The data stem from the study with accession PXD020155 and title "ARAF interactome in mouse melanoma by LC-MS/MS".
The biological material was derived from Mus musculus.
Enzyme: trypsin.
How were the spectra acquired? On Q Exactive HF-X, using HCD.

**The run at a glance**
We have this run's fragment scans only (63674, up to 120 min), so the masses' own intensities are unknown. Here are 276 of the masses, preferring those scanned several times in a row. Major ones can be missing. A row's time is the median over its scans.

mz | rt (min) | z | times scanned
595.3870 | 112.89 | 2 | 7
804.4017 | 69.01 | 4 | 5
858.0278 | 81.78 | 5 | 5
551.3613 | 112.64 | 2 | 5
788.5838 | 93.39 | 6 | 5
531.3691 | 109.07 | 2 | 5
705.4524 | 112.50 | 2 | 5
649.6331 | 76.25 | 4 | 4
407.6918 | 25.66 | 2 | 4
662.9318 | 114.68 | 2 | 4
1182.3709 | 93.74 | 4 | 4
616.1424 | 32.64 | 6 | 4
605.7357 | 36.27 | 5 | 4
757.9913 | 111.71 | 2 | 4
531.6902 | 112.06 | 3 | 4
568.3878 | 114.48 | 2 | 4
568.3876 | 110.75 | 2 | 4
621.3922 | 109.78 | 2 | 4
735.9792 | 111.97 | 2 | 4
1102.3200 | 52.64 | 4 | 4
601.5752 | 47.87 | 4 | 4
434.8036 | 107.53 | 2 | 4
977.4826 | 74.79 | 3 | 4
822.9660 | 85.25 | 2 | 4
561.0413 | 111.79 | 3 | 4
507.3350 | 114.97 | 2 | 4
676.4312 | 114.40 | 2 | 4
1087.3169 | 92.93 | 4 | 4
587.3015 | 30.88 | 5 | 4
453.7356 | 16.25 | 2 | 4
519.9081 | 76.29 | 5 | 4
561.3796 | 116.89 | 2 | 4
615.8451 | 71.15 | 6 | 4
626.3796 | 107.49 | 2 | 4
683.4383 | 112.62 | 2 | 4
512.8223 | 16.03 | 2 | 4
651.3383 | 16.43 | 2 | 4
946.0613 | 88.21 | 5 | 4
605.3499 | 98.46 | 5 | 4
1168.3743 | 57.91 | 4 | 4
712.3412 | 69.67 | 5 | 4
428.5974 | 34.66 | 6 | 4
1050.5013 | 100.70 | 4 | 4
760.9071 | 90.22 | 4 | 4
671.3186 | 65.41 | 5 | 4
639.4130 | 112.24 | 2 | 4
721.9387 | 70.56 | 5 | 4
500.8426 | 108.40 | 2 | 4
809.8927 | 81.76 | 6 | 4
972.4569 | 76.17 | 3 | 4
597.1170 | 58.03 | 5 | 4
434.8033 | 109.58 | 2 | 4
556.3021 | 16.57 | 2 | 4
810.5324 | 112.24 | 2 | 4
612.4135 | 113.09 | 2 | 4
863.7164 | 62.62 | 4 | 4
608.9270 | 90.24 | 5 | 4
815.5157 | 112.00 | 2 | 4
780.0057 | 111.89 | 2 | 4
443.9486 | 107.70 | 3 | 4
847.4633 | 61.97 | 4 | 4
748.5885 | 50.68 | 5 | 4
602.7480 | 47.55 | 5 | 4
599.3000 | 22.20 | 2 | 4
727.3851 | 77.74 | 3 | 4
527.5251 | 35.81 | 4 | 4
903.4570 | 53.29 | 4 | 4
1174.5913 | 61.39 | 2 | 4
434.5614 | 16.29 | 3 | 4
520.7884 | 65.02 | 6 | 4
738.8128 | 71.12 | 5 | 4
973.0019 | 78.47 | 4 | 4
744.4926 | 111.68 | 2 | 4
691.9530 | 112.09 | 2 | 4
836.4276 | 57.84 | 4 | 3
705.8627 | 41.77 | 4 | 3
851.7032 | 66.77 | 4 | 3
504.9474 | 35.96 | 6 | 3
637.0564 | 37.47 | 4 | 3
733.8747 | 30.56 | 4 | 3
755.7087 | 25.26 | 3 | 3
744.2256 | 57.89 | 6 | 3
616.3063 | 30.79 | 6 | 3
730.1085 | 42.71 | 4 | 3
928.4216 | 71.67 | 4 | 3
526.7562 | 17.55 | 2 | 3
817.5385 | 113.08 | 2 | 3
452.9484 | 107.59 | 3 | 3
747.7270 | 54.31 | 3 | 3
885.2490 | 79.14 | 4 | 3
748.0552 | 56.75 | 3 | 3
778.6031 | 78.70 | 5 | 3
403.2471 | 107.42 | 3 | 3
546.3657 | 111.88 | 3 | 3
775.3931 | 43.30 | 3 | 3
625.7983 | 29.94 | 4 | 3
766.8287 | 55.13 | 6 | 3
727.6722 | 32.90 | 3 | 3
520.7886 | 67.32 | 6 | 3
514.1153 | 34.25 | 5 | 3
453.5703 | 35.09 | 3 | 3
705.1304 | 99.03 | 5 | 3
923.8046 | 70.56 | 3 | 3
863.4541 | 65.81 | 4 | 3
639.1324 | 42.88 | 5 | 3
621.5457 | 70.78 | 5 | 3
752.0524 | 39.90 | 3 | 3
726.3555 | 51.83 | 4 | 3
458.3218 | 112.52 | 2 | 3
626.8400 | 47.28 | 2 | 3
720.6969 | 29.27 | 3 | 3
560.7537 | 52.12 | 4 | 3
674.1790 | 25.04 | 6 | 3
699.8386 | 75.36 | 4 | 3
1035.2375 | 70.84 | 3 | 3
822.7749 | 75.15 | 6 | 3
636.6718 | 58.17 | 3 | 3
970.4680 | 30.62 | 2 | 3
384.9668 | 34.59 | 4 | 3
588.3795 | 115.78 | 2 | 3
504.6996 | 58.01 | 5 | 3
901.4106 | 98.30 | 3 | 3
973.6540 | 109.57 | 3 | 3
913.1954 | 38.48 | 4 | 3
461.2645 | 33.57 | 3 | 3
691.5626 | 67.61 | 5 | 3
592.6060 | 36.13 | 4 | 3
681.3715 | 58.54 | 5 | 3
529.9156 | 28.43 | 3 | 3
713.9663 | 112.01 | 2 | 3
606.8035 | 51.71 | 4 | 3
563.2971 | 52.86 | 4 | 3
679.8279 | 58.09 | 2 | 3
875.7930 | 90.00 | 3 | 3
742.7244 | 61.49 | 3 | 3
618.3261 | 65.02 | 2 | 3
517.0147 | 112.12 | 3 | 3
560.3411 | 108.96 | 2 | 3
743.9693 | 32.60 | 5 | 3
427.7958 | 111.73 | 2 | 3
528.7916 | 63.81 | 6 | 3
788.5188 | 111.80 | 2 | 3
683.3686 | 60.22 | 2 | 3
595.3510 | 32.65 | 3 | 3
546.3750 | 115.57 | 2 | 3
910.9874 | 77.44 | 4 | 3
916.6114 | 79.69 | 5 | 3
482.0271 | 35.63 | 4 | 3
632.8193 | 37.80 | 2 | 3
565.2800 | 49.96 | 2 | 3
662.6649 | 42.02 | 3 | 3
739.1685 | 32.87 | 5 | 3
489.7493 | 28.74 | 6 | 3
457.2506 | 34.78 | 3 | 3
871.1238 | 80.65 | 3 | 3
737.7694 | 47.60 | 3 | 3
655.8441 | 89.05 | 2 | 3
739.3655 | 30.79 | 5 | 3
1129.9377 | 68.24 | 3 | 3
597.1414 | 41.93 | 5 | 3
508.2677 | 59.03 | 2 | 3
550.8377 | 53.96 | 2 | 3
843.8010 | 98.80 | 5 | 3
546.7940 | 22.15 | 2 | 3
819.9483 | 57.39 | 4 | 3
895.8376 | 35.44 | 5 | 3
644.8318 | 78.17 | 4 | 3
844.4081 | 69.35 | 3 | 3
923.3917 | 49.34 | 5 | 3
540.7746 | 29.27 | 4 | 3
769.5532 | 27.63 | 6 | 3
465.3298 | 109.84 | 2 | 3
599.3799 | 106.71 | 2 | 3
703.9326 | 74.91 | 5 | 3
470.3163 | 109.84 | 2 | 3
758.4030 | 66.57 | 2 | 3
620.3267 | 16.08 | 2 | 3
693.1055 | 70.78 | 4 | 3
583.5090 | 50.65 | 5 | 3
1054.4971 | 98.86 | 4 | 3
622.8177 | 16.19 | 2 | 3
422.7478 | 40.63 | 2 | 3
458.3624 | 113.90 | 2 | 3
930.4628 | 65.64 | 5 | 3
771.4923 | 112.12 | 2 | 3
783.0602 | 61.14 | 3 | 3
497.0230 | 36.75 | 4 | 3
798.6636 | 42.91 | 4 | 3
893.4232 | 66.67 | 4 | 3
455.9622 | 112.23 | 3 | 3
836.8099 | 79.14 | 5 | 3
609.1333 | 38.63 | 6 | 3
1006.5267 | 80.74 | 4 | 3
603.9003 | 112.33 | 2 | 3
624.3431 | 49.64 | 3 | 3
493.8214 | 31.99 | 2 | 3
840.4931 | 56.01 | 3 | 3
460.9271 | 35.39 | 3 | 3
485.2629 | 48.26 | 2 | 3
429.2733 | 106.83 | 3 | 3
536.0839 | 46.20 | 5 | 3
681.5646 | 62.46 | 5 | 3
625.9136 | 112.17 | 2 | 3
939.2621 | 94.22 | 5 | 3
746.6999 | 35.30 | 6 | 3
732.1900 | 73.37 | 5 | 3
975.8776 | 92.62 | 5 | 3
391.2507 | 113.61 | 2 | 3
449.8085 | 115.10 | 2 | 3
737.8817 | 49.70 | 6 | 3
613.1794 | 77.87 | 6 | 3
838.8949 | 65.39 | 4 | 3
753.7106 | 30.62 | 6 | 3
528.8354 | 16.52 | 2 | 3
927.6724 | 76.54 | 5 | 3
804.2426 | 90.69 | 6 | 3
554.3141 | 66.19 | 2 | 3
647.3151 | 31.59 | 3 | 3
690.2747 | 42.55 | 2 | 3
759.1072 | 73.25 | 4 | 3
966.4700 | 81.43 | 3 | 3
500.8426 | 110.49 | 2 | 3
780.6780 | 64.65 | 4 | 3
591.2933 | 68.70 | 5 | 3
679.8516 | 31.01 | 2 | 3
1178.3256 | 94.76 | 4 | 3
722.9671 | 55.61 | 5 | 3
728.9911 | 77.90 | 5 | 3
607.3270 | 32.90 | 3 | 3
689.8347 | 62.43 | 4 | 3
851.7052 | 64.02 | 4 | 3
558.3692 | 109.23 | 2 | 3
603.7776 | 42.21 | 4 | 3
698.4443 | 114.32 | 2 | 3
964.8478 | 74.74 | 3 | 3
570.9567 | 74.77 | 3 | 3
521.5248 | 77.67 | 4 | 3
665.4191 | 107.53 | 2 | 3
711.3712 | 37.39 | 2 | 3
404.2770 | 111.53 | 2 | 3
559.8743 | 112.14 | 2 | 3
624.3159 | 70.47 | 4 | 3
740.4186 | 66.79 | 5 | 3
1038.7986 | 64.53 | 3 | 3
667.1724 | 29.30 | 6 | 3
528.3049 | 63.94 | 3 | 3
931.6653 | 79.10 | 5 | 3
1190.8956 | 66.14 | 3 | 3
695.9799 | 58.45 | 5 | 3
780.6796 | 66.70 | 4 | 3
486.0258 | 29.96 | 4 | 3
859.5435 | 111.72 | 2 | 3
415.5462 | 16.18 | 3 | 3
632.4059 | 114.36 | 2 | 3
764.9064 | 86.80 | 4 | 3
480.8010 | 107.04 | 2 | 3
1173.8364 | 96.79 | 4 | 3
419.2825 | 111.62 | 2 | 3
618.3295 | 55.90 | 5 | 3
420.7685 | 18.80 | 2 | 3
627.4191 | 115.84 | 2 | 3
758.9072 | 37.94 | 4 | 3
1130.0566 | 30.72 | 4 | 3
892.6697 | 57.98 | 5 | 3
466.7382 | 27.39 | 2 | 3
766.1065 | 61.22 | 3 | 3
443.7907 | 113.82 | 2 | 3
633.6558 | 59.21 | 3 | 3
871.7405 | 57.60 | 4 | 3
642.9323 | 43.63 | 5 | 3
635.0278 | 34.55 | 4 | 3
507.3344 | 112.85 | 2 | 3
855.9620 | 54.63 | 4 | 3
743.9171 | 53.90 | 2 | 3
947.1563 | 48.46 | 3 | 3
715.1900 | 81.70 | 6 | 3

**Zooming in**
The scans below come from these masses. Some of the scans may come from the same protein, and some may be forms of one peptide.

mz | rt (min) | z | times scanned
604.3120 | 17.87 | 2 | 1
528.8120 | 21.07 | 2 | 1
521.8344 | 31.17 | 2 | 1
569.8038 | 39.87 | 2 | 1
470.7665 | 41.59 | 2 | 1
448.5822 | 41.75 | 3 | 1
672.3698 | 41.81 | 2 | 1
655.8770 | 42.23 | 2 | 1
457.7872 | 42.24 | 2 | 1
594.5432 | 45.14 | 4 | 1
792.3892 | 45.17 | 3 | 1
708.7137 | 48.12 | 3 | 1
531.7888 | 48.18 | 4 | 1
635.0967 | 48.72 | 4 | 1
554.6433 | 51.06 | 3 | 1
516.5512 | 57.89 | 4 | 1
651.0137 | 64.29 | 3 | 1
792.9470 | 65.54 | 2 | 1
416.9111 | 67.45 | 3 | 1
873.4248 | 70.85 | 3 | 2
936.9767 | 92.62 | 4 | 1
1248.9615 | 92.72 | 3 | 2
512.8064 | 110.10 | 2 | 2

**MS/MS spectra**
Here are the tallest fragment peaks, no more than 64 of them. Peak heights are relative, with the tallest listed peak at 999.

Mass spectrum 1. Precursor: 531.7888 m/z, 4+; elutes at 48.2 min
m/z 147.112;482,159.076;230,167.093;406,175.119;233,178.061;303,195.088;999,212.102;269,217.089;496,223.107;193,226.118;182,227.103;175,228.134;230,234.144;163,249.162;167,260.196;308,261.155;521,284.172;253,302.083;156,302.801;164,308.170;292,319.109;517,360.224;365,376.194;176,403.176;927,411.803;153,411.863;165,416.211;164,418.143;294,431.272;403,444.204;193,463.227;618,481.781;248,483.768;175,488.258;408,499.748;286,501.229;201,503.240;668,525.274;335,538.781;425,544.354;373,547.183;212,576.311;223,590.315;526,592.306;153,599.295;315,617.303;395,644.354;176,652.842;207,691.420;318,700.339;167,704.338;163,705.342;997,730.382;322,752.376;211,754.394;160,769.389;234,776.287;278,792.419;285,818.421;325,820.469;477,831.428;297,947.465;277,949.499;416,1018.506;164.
Sequences that fit:
  GHLAVERANQVEEFLQRK: 99%
Protein: Serine/threonine-protein kinase Nek1 (Nek1, P51954)
Peaks accounted for:
147.112 y1 +K
431.272 y3 +QR
544.354 y4 +L
691.420 y5 +F
820.469 y6 +E
949.499 y7 +E
195.088 b2 +GH
308.170 b3 +L
538.781 b10^2+
652.842 b12^2+ +VE
167.093 a2

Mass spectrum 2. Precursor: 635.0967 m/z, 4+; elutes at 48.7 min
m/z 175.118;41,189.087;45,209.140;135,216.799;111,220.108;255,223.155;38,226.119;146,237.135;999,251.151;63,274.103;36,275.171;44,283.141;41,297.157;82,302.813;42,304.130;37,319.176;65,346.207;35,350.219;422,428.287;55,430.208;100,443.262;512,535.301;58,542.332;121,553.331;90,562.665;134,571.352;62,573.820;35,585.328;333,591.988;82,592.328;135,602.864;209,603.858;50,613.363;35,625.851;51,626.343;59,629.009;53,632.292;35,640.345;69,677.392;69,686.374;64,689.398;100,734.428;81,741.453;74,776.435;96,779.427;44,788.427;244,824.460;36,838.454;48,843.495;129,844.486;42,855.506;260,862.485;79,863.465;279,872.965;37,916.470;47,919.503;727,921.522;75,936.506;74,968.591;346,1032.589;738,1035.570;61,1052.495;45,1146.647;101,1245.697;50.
Sequences that fit:
  FGPQPLPGKRPASGQGVSSFVPAQK: 90%
Protein: Serine/threonine-protein kinase Nek1 (Nek1, P51954)
Peaks accounted for:
275.171 y2 +QK
346.207 y3 +A
443.262 y4 +P
542.332 y5 +V
689.398 y6 +F
776.435 y7 +S
863.465 y8 +S
430.208 b4
640.345 b6 +PL
788.427 b16^2+
779.427 b16-H2O^2+
872.965 b18-NH3^2+
916.470 b19-NH3^2+

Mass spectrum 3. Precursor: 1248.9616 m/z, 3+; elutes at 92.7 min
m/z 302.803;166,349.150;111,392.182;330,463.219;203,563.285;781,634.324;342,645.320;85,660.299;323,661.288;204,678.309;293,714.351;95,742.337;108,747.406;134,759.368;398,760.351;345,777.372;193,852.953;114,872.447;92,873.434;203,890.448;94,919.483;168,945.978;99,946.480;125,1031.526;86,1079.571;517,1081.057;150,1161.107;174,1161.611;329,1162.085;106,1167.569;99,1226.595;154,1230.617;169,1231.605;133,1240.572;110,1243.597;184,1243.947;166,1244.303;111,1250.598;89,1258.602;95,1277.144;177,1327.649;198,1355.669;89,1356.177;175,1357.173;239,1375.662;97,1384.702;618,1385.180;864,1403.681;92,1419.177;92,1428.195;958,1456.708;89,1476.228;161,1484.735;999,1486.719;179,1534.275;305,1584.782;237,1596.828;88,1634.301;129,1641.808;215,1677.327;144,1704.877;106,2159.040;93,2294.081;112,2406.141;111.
Sequences that fit:
  DLYANTVLSGGTTMYPGIADRMQKEITALAPSTMK: 50%
  DLYANTVLSGGTTMYPGLADRMQKEITALAPSTMK: 50%
Protein: Actin, cytoplasmic 2 (Actg1, P63260) (or a close relative)
Peaks accounted for (first sequence):
563.285 y5
634.324 y6 +A
747.406 y7 +L
919.483 y9 +TA
1161.611 y11 +EI
1704.877 y15
852.953 y15^2+
945.978 y17^2+ +AD
1079.571 y20^2+ +PGI
1161.107 y21^2+ +Y
1226.595 y22^2+ +M
1277.144 y23^2+ +T
1327.649 y24^2+ +T
1356.177 y25^2+ +G
1384.702 y26^2+ +G
1428.195 y27^2+ +S
1484.735 y28^2+ +L
1534.275 y29^2+ +V
1584.782 y30^2+ +T
1641.808 y31^2+ +N
1677.327 y32^2+ +A
392.182 b3 +DLY
463.219 b4 +A
678.309 b6 +NT
777.372 b7 +V
890.448 b8 +L
1357.173 b25^2+
1375.662 y26-H2O^2+
1419.177 y27-H2O^2+
1476.228 y28-NH3^2+
660.299 b6-H2O
661.288 b6-NH3
759.368 b7-H2O
760.351 b7-NH3
872.447 b8-H2O
873.434 b8-NH3
349.150 internal YAN
946.480 y17^2+ 13C

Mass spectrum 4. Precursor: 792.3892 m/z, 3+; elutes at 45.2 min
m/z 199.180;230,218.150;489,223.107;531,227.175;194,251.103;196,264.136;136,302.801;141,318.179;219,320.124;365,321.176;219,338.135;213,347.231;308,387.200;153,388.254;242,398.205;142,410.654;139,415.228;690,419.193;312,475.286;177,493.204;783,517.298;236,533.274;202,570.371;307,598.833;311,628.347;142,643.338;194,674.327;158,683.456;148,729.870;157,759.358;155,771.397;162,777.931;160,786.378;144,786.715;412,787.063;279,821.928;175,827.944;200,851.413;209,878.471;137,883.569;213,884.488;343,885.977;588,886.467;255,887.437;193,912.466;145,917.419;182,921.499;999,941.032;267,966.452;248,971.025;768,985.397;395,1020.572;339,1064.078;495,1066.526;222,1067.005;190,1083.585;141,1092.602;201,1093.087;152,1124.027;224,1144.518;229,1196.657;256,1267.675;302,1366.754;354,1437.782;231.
Sequences that fit:
  KDSLGTREILSEENEMQPNGK: 90%
Protein: Long-chain-fatty-acid--CoA ligase 4 (Acsl4, Q9QUJ7)
Peaks accounted for:
318.179 y3 +NGK
415.228 y4 +P
674.327 y6 +MQ
917.419 y8 +NE
887.437 y15^2+
966.452 y17^2+ +GT
1066.526 y19^2+ +SL
1124.027 y20^2+ +D
729.870 b13^2+
851.413 b15^2+ +NE
398.205 y4-NH3
786.378 p-H2O^3+
786.715 p-NH3^3+
Probably mixed in: SYSVVASEYDKQHSILPARVK [z=3] - b2 251.103, b3 338.135, y5 570.371, y6 683.456, y8 883.569

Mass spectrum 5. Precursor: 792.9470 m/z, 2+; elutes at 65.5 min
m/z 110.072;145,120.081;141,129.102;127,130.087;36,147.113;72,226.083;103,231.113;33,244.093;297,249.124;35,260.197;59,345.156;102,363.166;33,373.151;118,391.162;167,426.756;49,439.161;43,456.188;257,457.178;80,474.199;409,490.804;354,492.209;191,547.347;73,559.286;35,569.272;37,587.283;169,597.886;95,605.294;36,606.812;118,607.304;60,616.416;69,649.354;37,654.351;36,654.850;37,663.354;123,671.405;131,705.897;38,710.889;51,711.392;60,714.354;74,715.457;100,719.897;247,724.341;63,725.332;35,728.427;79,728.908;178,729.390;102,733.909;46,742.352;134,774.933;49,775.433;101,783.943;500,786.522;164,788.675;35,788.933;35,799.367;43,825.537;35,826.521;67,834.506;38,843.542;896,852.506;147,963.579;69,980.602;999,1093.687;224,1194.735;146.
Sequences that fit: unidentified

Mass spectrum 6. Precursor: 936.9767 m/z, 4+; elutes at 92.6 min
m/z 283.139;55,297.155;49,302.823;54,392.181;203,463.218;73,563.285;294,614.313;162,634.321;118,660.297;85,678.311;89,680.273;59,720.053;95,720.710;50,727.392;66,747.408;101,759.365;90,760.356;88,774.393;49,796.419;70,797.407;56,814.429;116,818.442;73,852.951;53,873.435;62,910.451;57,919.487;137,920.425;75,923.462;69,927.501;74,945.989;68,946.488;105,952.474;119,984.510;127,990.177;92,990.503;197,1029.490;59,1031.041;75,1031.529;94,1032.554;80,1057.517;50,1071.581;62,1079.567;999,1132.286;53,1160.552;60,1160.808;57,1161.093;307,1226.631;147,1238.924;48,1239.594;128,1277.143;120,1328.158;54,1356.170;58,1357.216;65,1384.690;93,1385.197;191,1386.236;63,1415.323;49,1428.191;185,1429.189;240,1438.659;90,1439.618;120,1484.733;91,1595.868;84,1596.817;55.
Sequences that fit:
  DLYANTVLSGGTTMYPGIADRMQKEITALAPSTMK: 45%
  DLYANTVLSGGTTMYPGLADRMQKEITALAPSTMK: 45%
Protein: Actin, cytoplasmic 2 (Actg1, P63260) (or a close relative)
Peaks accounted for (first sequence):
563.285 y5
634.321 y6 +A
747.408 y7 +L
818.442 y8 +A
919.487 y9 +T
852.951 y15^2+
945.989 y17^2+ +AD
1031.041 y19^2+ +GI
1079.567 y20^2+ +P
720.053 y20^3+
1161.093 y21^2+ +Y
774.393 y21^3+
1226.631 y22^2+ +M
1277.143 y23^2+ +T
1356.170 y25^2+ +GT
1384.690 y26^2+ +G
923.462 y26^3+
1428.191 y27^2+ +S
952.474 y27^3+
1484.733 y28^2+ +L
990.177 y28^3+
392.181 b3 +DLY
463.218 b4 +A
678.311 b6 +NT
660.297 b6-H2O
759.365 b7-H2O
760.356 b7-NH3
873.435 b8-NH3
946.488 y17^2+ 13C
1385.197 y26^2+ 13C

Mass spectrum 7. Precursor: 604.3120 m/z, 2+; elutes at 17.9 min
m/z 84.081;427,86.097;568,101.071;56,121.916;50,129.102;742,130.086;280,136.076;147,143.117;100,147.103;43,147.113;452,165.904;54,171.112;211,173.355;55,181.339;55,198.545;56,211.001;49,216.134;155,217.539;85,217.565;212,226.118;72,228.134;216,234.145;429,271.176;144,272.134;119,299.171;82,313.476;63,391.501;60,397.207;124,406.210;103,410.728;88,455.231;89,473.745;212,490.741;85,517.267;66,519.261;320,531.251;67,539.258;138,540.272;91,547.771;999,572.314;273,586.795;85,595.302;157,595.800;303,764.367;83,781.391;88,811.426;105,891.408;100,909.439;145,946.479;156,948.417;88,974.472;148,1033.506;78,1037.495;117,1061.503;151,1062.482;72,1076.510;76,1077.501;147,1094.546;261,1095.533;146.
Sequences that fit:
  IGGAQNRNYSK: 99%
Protein: Macrophage migration inhibitory factor (Mif, P34884)
Peaks accounted for:
147.113 y1 +K
234.145 y2 +S
397.207 y3 +Y
781.391 y6 +NRN
909.439 y7 +Q
455.231 y7^2+
490.741 y8^2+ +A
1037.495 y9 +G
519.261 y9^2+
1094.546 y10 +G
547.771 y10^2+
171.112 b2 +IG
228.134 b3 +G
299.171 b4 +A
811.426 b8
406.210 b8^2+
974.472 b9 +Y
1061.503 b10 +S
531.251 b10^2+
129.102 y1-H2O
130.086 y1-NH3
216.134 y2-H2O
764.367 y6-NH3
1076.510 y10-H2O
1077.501 y10-NH3
539.258 y10-NH3^2+
143.117 a2
271.176 a4
946.479 a9
595.302 p-H2O^2+
595.800 p-NH3^2+
84.081 imm. K-NH3
86.097 imm. L/I
101.071 imm. Q
136.076 imm. Y

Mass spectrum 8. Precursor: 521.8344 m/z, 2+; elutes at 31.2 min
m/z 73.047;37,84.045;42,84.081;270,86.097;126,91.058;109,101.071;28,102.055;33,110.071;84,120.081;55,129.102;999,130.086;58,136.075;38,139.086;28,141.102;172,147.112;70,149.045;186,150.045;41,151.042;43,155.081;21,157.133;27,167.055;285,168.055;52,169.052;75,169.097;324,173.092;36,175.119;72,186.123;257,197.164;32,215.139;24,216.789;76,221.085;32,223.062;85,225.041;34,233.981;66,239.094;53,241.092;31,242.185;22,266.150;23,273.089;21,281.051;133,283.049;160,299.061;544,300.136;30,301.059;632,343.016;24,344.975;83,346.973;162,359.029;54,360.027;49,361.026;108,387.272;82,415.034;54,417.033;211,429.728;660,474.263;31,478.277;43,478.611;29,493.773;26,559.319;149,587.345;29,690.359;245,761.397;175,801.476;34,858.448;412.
Sequences that fit:
  KLTLLAQQK: 90%
Protein: Long-chain-fatty-acid--CoA ligase 4 (Acsl4, Q9QUJ7)
Peaks accounted for:
147.112 y1 +K
474.263 y4 +AQQ
587.345 y5 +L
801.476 y7 +TL
242.185 b2 +KL
129.102 y1-H2O
130.086 y1-NH3
84.045 imm. Q-NH3
84.081 imm. K-NH3
86.097 imm. L/I
101.071 imm. Q

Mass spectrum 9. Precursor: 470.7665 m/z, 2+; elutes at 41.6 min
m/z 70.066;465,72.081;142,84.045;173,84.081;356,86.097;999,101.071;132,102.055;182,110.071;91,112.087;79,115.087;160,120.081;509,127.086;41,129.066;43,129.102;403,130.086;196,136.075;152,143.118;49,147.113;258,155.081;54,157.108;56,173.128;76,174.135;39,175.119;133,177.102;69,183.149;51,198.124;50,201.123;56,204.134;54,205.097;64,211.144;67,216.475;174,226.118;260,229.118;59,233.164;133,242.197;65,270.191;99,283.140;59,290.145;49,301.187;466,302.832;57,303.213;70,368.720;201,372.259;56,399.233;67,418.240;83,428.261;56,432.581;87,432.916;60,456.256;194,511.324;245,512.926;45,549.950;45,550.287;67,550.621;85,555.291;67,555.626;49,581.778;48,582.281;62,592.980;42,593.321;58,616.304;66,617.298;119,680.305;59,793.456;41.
Sequences that fit:
  FGPQPLPGK: 99%
Protein: Serine/threonine-protein kinase Nek1 (Nek1, P51954)
Peaks accounted for:
147.113 y1 +K
204.134 y2 +G
301.187 y3 +P
511.324 y5 +PL
368.720 y7^2+ +PQ
793.456 y8 +G
205.097 b2 +FG
129.102 y1-H2O
130.086 y1-NH3
177.102 a2
127.086 internal GP-CO
155.081 internal GP
183.149 internal PL-CO
198.124 internal PQ-CO
211.144 internal PL
226.118 internal PQ
283.140 internal GPQ
70.066 imm. P
84.045 imm. Q-NH3
84.081 imm. K-NH3
86.097 imm. L/I
101.071 imm. Q
120.081 imm. F

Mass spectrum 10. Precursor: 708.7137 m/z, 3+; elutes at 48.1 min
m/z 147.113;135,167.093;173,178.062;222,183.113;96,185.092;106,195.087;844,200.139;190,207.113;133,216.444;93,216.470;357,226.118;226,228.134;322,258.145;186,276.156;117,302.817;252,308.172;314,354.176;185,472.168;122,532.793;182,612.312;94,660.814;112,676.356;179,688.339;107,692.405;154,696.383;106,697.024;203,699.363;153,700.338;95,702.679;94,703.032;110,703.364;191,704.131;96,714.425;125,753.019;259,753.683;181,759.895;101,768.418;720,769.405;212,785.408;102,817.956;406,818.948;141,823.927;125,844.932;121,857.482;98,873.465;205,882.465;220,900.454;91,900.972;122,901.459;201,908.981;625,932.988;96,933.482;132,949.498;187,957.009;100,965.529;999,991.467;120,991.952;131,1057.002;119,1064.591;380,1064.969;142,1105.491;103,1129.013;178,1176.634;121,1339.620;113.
The same neutral mass as scan 1, at another charge and at about the same time. Recurring here: that scan's b2, b3, y1 and y7.
Sequences that fit:
  GHLAVERANQVEEFLQRK: 90%
Protein: Serine/threonine-protein kinase Nek1 (Nek1, P51954)
Peaks accounted for:
147.113 y1 +K
949.498 y7
1176.634 y9 +QV
823.927 y13^2+
873.465 y14^2+ +V
908.981 y15^2+ +A
965.529 y16^2+ +L
195.087 b2 +GH
308.172 b3 +L
957.009 y16-NH3^2+
167.093 a2
703.032 p-NH3^3+
703.364 p-NH3^3+ 13C

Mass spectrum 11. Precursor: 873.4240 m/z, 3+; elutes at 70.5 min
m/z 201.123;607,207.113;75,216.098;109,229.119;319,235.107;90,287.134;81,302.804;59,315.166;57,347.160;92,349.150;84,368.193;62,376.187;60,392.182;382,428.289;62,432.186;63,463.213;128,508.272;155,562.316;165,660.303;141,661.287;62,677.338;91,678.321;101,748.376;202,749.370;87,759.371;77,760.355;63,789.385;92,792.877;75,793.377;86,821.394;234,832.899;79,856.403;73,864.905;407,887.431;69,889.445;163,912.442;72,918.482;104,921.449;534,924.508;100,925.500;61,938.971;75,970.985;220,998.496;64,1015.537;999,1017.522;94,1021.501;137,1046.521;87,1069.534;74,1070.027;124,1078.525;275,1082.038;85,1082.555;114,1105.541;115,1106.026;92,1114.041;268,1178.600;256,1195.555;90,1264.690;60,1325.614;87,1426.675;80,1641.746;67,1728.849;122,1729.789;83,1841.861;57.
Sequences that fit:
  DLYANTVLSGGTTM[Oxidation]YPGIADRMQK: 50%
  DLYANTVLSGGTTM[Oxidation]YPGLADRMQK: 50%
Protein: Actin, cytoplasmic 2 (Actg1, P63260) (or a close relative)
Peaks accounted for (first sequence):
562.316 y4
677.338 y5 +D
748.376 y6 +A
918.482 y8 +GI
1015.537 y9 +P
508.272 y9^2+
1178.600 y10 +Y
1325.614 y11 +M[Oxidation]
1426.675 y12 +T
792.877 y14^2+ +GT
1641.746 y15 +G
821.394 y15^2+
864.905 y16^2+ +S
1841.861 y17 +L
921.449 y17^2+
970.985 y18^2+ +V
1021.501 y19^2+ +T
1078.525 y20^2+ +N
1114.041 y21^2+ +A
1195.555 y22^2+ +Y
229.119 b2 +DL
392.182 b3 +Y
463.213 b4 +A
678.321 b6 +NT
998.496 y9-NH3
789.385 y15-CH4SO^2+
856.403 y16-NH3^2+
889.445 y17-CH4SO^2+
912.442 y17-H2O^2+
1046.521 y20-CH4SO^2+
1069.534 y20-H2O^2+
1070.027 y20-NH3^2+
1082.038 y21-CH4SO^2+
1105.541 y21-NH3^2+
660.303 b6-H2O
661.287 b6-NH3
759.371 b7-H2O
760.355 b7-NH3
201.123 a2
207.113 internal YA-CO
216.098 internal NT
235.107 internal YA
287.134 internal ANT
315.166 internal NTV
349.150 internal YAN
793.377 y14^2+ 13C

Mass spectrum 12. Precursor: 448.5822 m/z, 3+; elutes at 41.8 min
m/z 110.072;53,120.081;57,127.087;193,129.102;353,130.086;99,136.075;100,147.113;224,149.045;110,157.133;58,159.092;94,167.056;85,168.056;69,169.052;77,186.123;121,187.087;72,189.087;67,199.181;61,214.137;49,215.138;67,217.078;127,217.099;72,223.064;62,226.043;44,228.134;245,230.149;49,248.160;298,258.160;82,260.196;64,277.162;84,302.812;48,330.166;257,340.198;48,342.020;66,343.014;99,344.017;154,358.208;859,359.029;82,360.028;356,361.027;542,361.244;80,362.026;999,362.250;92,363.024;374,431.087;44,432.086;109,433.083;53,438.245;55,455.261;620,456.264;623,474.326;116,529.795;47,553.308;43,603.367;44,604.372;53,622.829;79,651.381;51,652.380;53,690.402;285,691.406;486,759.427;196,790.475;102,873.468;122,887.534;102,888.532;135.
Sequences that fit:
  VWGKNPTDSVLK: 90%
Protein: Serine/threonine-protein kinase Nek1 (Nek1, P51954)
Peaks accounted for:
147.113 y1 +K
260.196 y2 +L
759.427 y7
873.468 y8 +N
529.795 y10^2+ +GK
622.829 y11^2+ +W
129.102 y1-H2O
130.086 y1-NH3
215.138 y4-NH3^2+
258.160 a2
159.092 imm. W

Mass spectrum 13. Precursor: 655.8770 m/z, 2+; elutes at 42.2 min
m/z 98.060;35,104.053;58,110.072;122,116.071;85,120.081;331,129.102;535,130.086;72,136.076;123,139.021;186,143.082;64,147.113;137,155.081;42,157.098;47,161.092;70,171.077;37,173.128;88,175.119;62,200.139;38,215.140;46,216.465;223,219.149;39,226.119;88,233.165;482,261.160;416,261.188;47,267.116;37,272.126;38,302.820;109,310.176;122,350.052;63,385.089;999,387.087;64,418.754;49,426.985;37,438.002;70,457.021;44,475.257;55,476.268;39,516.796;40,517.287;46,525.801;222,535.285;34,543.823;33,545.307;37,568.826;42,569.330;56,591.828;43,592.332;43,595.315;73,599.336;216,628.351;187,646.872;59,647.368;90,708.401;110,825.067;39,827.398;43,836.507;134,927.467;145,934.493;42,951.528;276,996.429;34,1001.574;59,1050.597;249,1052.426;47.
Sequences that fit:
  LFVDKIREYK: 99%
Protein: ATP synthase peripheral stalk subunit F6, mitochondrial (Atp5pf, P97450)
Peaks accounted for:
147.113 y1 +K
310.176 y2 +Y
595.315 y4 +RE
708.401 y5 +I
836.507 y6 +K
418.754 y6^2+
951.528 y7 +D
476.268 y7^2+
1050.597 y8 +V
525.801 y8^2+
599.336 y9^2+ +F
261.160 b2 +LF
475.257 b4 +VD
1001.574 b8
129.102 y1-H2O
130.086 y1-NH3
934.493 y7-NH3
516.796 y8-H2O^2+
517.287 y8-NH3^2+
233.165 a2
646.872 p-H2O^2+
647.368 p-NH3^2+
120.081 imm. F
136.076 imm. Y

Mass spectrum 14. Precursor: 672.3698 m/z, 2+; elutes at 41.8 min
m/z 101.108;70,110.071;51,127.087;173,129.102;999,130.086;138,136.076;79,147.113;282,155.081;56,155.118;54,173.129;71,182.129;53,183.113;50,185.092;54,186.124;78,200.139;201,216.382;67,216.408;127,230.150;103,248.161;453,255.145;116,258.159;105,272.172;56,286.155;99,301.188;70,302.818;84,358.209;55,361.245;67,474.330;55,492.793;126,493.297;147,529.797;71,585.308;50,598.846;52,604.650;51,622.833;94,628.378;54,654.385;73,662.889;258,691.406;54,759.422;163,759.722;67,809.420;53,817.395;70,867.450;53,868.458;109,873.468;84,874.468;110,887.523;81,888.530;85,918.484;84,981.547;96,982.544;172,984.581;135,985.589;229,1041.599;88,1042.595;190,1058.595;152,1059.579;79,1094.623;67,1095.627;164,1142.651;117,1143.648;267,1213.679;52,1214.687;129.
Same neutral mass as scan 12, at another charge and at about the same time. Shared peaks include scan 12's y1, y7, y8, y10^2+ and y11^2+.
Sequences that fit:
  VWGKNPTDSVLK: 90%
Protein: Serine/threonine-protein kinase Nek1 (Nek1, P51954)
Peaks accounted for:
147.113 y1 +K
759.422 y7
873.468 y8 +N
1058.595 y10 +GK
529.797 y10^2+
622.833 y11^2+ +W
286.155 b2 +VW
585.308 b5 +GKN
129.102 y1-H2O
130.086 y1-NH3
258.159 a2
101.108 imm. K

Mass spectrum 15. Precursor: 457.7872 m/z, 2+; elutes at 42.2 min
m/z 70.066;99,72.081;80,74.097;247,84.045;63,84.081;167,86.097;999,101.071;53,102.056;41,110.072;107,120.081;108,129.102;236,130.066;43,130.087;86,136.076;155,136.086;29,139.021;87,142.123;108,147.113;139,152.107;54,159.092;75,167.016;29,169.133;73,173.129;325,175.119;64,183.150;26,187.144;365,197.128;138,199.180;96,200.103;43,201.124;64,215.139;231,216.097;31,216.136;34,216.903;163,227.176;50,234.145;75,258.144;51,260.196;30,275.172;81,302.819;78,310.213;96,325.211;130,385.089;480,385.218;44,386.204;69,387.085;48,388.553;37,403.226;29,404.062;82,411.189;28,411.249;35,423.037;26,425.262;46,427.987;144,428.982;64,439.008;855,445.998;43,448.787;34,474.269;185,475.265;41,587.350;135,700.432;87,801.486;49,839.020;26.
Against scan 8, the neutral mass is about 128.09 Da lighter. The peaks in common include scan 8's y1, y4, y5 and y7.
Sequences that fit:
  LTLLAQQK: 99%
Protein: Long-chain-fatty-acid--CoA ligase 4 (Acsl4, Q9QUJ7)
Peaks accounted for:
147.113 y1 +K
275.172 y2 +Q
403.226 y3 +Q
474.269 y4 +A
587.350 y5 +L
700.432 y6 +L
801.486 y7 +T
215.139 b2 +LT
129.102 y1-H2O
130.087 y1-NH3
258.144 y2-NH3
385.218 y3-H2O
386.204 y3-NH3
197.128 b2-H2O
310.213 b3-H2O
187.144 a2
448.787 p-H2O^2+
84.045 imm. Q-NH3
84.081 imm. K-NH3
86.097 imm. L/I
101.071 imm. Q

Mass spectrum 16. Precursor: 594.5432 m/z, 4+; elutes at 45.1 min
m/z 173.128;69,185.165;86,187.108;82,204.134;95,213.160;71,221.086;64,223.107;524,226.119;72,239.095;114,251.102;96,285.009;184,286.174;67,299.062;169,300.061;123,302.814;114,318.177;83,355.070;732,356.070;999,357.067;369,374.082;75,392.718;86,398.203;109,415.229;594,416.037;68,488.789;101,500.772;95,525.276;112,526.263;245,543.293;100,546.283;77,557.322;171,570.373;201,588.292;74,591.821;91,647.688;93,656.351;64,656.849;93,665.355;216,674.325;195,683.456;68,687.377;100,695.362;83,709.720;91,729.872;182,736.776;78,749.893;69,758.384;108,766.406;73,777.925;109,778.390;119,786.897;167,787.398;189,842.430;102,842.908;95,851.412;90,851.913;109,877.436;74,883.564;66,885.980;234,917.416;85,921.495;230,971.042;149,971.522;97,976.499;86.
Same neutral mass as scan 4, at another charge and at about the same time. Recurring here: that scan's b13^2+, b15^2+, y3, y4, y6 and y8.
Sequences that fit:
  KDSLGTREILSEENEMQPNGK: 99%
Protein: Long-chain-fatty-acid--CoA ligase 4 (Acsl4, Q9QUJ7)
Peaks accounted for:
204.134 y2 +GK
318.177 y3 +N
415.229 y4 +P
543.293 y5 +Q
674.325 y6 +M
917.416 y8 +NE
500.772 b9^2+
557.322 b10^2+ +L
665.355 b12^2+ +SE
729.872 b13^2+ +E
786.897 b14^2+ +N
851.412 b15^2+ +E
187.108 y2-NH3
398.203 y4-NH3
526.263 y5-NH3
226.119 b2-H2O
591.821 b11-H2O^2+
656.351 b12-H2O^2+
656.849 b12-NH3^2+
778.390 b14-NH3^2+
842.908 b15-NH3^2+
787.398 b14^2+ 13C
851.913 b15^2+ 13C

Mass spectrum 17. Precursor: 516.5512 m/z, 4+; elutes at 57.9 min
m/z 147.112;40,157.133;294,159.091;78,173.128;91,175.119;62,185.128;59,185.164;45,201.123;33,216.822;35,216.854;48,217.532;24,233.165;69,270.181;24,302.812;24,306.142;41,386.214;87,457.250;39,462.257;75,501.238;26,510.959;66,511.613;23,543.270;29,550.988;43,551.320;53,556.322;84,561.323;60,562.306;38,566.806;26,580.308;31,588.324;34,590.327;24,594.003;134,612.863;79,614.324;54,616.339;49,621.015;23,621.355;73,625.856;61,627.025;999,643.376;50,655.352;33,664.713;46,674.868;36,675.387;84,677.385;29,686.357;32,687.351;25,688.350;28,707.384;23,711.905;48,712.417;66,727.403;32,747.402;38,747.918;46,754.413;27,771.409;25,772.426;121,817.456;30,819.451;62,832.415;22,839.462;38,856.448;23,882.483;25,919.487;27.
Sequences that fit:
  AIVERAAQLAIRVTNPNAR: 99%
Protein: Large ribosomal subunit protein eL32 (Rpl32, P62911)
Peaks accounted for:
175.119 y1 +R
457.250 y4 +PNA
771.409 y7 +VTN
386.214 y7^2+
556.322 y10^2+ +AIR
612.863 y11^2+ +L
712.417 y13^2+ +AQ
747.918 y14^2+ +A
550.988 y15^3+ +R
594.003 y16^3+ +E
627.025 y17^3+ +V
664.713 y18^3+ +I
185.128 b2 +AI
839.462 b8
817.456 y15-NH3^2+
551.320 b5-H2O
157.133 a2
173.128 internal VT-CO
201.123 internal VT

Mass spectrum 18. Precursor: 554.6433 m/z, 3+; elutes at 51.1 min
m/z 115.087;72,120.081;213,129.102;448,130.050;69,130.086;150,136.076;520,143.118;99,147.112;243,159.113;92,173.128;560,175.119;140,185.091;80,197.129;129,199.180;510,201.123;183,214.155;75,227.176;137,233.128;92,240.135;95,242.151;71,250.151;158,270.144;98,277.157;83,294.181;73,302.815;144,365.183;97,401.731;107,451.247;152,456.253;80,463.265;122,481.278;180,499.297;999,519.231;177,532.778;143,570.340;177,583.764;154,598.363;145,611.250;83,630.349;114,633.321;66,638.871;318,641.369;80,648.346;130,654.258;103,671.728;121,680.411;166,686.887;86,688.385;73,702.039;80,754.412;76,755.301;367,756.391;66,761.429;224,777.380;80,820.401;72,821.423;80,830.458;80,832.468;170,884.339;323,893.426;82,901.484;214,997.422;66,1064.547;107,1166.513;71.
Sequences that fit:
  KGRLDPYAYVPLNR: 90%
Protein: RRP12-like protein (Rrp12, Q6P5B0)
Peaks accounted for:
175.119 y1 +R
499.297 y4 +PLN
250.151 y4^2+
598.363 y5 +V
761.429 y6 +Y
832.468 y7 +A
570.340 b5
830.458 b7 +PY
901.484 b8 +A
451.247 b8^2+
1064.547 b9 +Y
532.778 b9^2+
277.157 b5-NH3^2+
136.076 imm. Y

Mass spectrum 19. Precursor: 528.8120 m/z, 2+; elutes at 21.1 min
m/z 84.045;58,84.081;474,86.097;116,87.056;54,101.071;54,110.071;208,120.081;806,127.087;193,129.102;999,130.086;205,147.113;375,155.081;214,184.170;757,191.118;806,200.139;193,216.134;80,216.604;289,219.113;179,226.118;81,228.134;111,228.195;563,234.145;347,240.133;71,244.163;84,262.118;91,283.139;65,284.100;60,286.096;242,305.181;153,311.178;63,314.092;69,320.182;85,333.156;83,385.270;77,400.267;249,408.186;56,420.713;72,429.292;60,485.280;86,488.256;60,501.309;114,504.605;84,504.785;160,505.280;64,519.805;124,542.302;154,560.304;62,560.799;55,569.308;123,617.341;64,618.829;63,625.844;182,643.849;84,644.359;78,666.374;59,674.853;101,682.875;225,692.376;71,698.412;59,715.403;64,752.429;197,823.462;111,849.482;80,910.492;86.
Sequences that fit:
  RVQGTPLASK: 80%
Protein: Dimethyladenosine transferase (Dimt1, Q9D0D4), if the peptide is right
Peaks accounted for:
147.113 y1 +K
234.145 y2 +S
305.181 y3 +A
542.302 b5
320.182 b6^2+ +P
752.429 b7 +L
823.462 b8 +A
129.102 y1-H2O
130.086 y1-NH3
216.134 y2-H2O
311.178 b6-H2O^2+
519.805 p-H2O^2+
84.045 imm. Q-NH3
84.081 imm. K-NH3
86.097 imm. L/I
101.071 imm. Q

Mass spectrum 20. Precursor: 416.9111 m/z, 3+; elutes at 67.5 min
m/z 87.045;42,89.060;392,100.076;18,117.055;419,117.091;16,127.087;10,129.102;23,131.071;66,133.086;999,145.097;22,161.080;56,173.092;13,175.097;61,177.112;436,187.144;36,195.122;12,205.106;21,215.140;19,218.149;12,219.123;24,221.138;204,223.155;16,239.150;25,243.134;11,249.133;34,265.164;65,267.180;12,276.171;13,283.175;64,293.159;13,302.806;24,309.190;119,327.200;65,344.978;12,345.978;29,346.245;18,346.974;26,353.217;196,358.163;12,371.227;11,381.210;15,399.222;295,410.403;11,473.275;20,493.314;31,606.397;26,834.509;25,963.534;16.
Sequences that fit:
  ATIEDILFKAK: 90%
Protein: General transcription factor IIH subunit 2 (Gtf2h2, Q9JIB4)
Peaks accounted for:
218.149 y2 +AK
346.245 y3 +K
493.314 y4 +F
606.397 y5 +L
834.509 y7 +DI
173.092 b2 +AT
129.102 y1-H2O
473.275 y8-H2O^2+
145.097 a2

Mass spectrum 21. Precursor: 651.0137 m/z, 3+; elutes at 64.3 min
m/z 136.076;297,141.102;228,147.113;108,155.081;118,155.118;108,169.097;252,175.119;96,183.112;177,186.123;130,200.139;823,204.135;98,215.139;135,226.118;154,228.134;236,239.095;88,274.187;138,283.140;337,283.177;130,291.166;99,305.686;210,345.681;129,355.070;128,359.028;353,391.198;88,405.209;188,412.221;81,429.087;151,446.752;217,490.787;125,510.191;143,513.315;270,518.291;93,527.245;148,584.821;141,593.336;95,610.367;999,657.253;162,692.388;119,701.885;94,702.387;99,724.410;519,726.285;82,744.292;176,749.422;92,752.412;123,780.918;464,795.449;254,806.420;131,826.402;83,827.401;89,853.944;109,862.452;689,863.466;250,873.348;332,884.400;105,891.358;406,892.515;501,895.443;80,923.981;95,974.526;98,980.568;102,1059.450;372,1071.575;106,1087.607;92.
Sequences that fit:
  NLYGTSIDSVRQVINSGK: 99%
Protein: Protein PALS1 (Pals1, Q9JLB2)
Peaks accounted for:
147.113 y1 +K
204.135 y2 +G
291.166 y3 +S
405.209 y4 +N
518.291 y5 +I
701.885 y13^2+
752.412 y14^2+ +T
780.918 y15^2+ +G
862.452 y16^2+ +Y
228.134 b2 +NL
391.198 b3 +Y
186.123 y2-H2O
853.944 y16-NH3^2+
200.139 a2
136.076 imm. Y
702.387 y13^2+ 13C
Probably mixed in: DQEHFSFPAPANPPLQR [z=3] - y1 175.119, b4 510.191, y4 513.315, y5 610.367, y6 724.410, b6 744.292, y7 795.449, b7 891.358, b9 1059.450

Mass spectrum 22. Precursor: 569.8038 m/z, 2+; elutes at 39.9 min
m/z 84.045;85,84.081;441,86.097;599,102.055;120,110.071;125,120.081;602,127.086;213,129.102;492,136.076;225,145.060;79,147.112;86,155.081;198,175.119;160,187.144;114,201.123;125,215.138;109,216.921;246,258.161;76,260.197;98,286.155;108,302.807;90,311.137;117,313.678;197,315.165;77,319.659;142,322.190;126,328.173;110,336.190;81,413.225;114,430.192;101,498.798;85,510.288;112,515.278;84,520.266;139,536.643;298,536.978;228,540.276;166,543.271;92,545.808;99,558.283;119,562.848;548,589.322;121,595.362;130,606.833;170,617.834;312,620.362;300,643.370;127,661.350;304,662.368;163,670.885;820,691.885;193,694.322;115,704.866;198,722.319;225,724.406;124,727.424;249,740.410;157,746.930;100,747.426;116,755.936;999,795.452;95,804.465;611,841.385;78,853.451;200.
Sequences that fit:
  VWEEHLVAR: 90%
Protein: Serine/threonine-protein kinase Nek1 (Nek1, P51954)
Peaks accounted for:
175.119 y1 +R
595.362 y5
724.406 y6 +E
853.451 y7 +E
520.266 y8^2+ +W
286.155 b2 +VW
258.161 a2
84.045 imm. E-H2O
86.097 imm. L/I
102.055 imm. E
110.071 imm. H

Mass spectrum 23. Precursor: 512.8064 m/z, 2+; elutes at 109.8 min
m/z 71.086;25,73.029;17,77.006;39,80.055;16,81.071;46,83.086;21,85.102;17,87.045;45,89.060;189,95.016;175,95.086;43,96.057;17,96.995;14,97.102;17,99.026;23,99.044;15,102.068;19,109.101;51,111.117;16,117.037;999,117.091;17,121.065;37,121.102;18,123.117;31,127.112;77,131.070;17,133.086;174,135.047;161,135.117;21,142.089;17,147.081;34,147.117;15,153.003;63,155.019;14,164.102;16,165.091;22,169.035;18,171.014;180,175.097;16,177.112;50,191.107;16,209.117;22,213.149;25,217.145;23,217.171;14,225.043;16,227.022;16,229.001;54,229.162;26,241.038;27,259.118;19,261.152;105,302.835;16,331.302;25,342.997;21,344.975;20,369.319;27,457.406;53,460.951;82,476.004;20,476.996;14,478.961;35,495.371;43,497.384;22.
Sequences that fit: not identified

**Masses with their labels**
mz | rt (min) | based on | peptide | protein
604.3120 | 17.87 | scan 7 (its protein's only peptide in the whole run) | IGGAQNRNYSK | Mif (rests on one peptide)
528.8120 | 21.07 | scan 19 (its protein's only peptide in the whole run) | RVQGTPLASK (uncertain) | Dimt1, if the peptide is right (rests on one peptide)
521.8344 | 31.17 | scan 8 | KLTLLAQQK | Acsl4
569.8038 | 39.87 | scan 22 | VWEEHLVAR | Nek1
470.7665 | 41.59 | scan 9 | FGPQPLPGK | Nek1
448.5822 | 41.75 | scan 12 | VWGKNPTDSVLK | Nek1
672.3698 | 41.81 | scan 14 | VWGKNPTDSVLK | Nek1
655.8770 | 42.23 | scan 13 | LFVDKIREYK | Atp5pf
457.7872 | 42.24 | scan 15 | LTLLAQQK | Acsl4
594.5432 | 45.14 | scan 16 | KDSLGTREILSEENEMQPNGK | Acsl4
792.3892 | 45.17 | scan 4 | KDSLGTREILSEENEMQPNGK | Acsl4
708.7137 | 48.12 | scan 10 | GHLAVERANQVEEFLQRK | Nek1
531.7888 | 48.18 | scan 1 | GHLAVERANQVEEFLQRK | Nek1
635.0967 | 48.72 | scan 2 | FGPQPLPGKRPASGQGVSSFVPAQK | Nek1
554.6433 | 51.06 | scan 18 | KGRLDPYAYVPLNR | Rrp12
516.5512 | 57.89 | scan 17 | AIVERAAQLAIRVTNPNAR | Rpl32
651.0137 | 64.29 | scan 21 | NLYGTSIDSVRQVINSGK | Pals1
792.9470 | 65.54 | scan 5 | unlabelled | -
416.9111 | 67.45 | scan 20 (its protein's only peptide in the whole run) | ATIEDILFKAK | Gtf2h2 (rests on one peptide)
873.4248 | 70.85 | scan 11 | DLYANTVLSGGTTM[Oxidation]YPGIADRMQK (I or L uncertain) | Actg1 (or a close relative)
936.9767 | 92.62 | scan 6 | DLYANTVLSGGTTMYPGIADRMQKEITALAPSTMK (I or L uncertain) | Actg1 (or a close relative)
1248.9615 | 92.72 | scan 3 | DLYANTVLSGGTTMYPGIADRMQKEITALAPSTMK (I or L uncertain) | Actg1 (or a close relative)
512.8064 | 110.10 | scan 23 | unlabelled | -

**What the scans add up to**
- Scans 1, 2, 9, 10, 12, 14 and 22: 5 peptides of Serine/threonine-protein kinase Nek1 (Nek1, P51954). These scans cover residues 283-307, 479-496, 592-600 and 754-765 of its 1203 residues.
- Scans 3, 6 and 11: 2 peptides of Actin, cytoplasmic 2 (Actg1, P63260). These scans cover residues 292-326 of its 375 residues. Each could also come from a close relative.
- Scans 4, 8, 15 and 16: 3 peptides of Long-chain-fatty-acid--CoA ligase 4 (Acsl4, Q9QUJ7). These scans cover residues 93-113 and 622-630 of its 711 residues.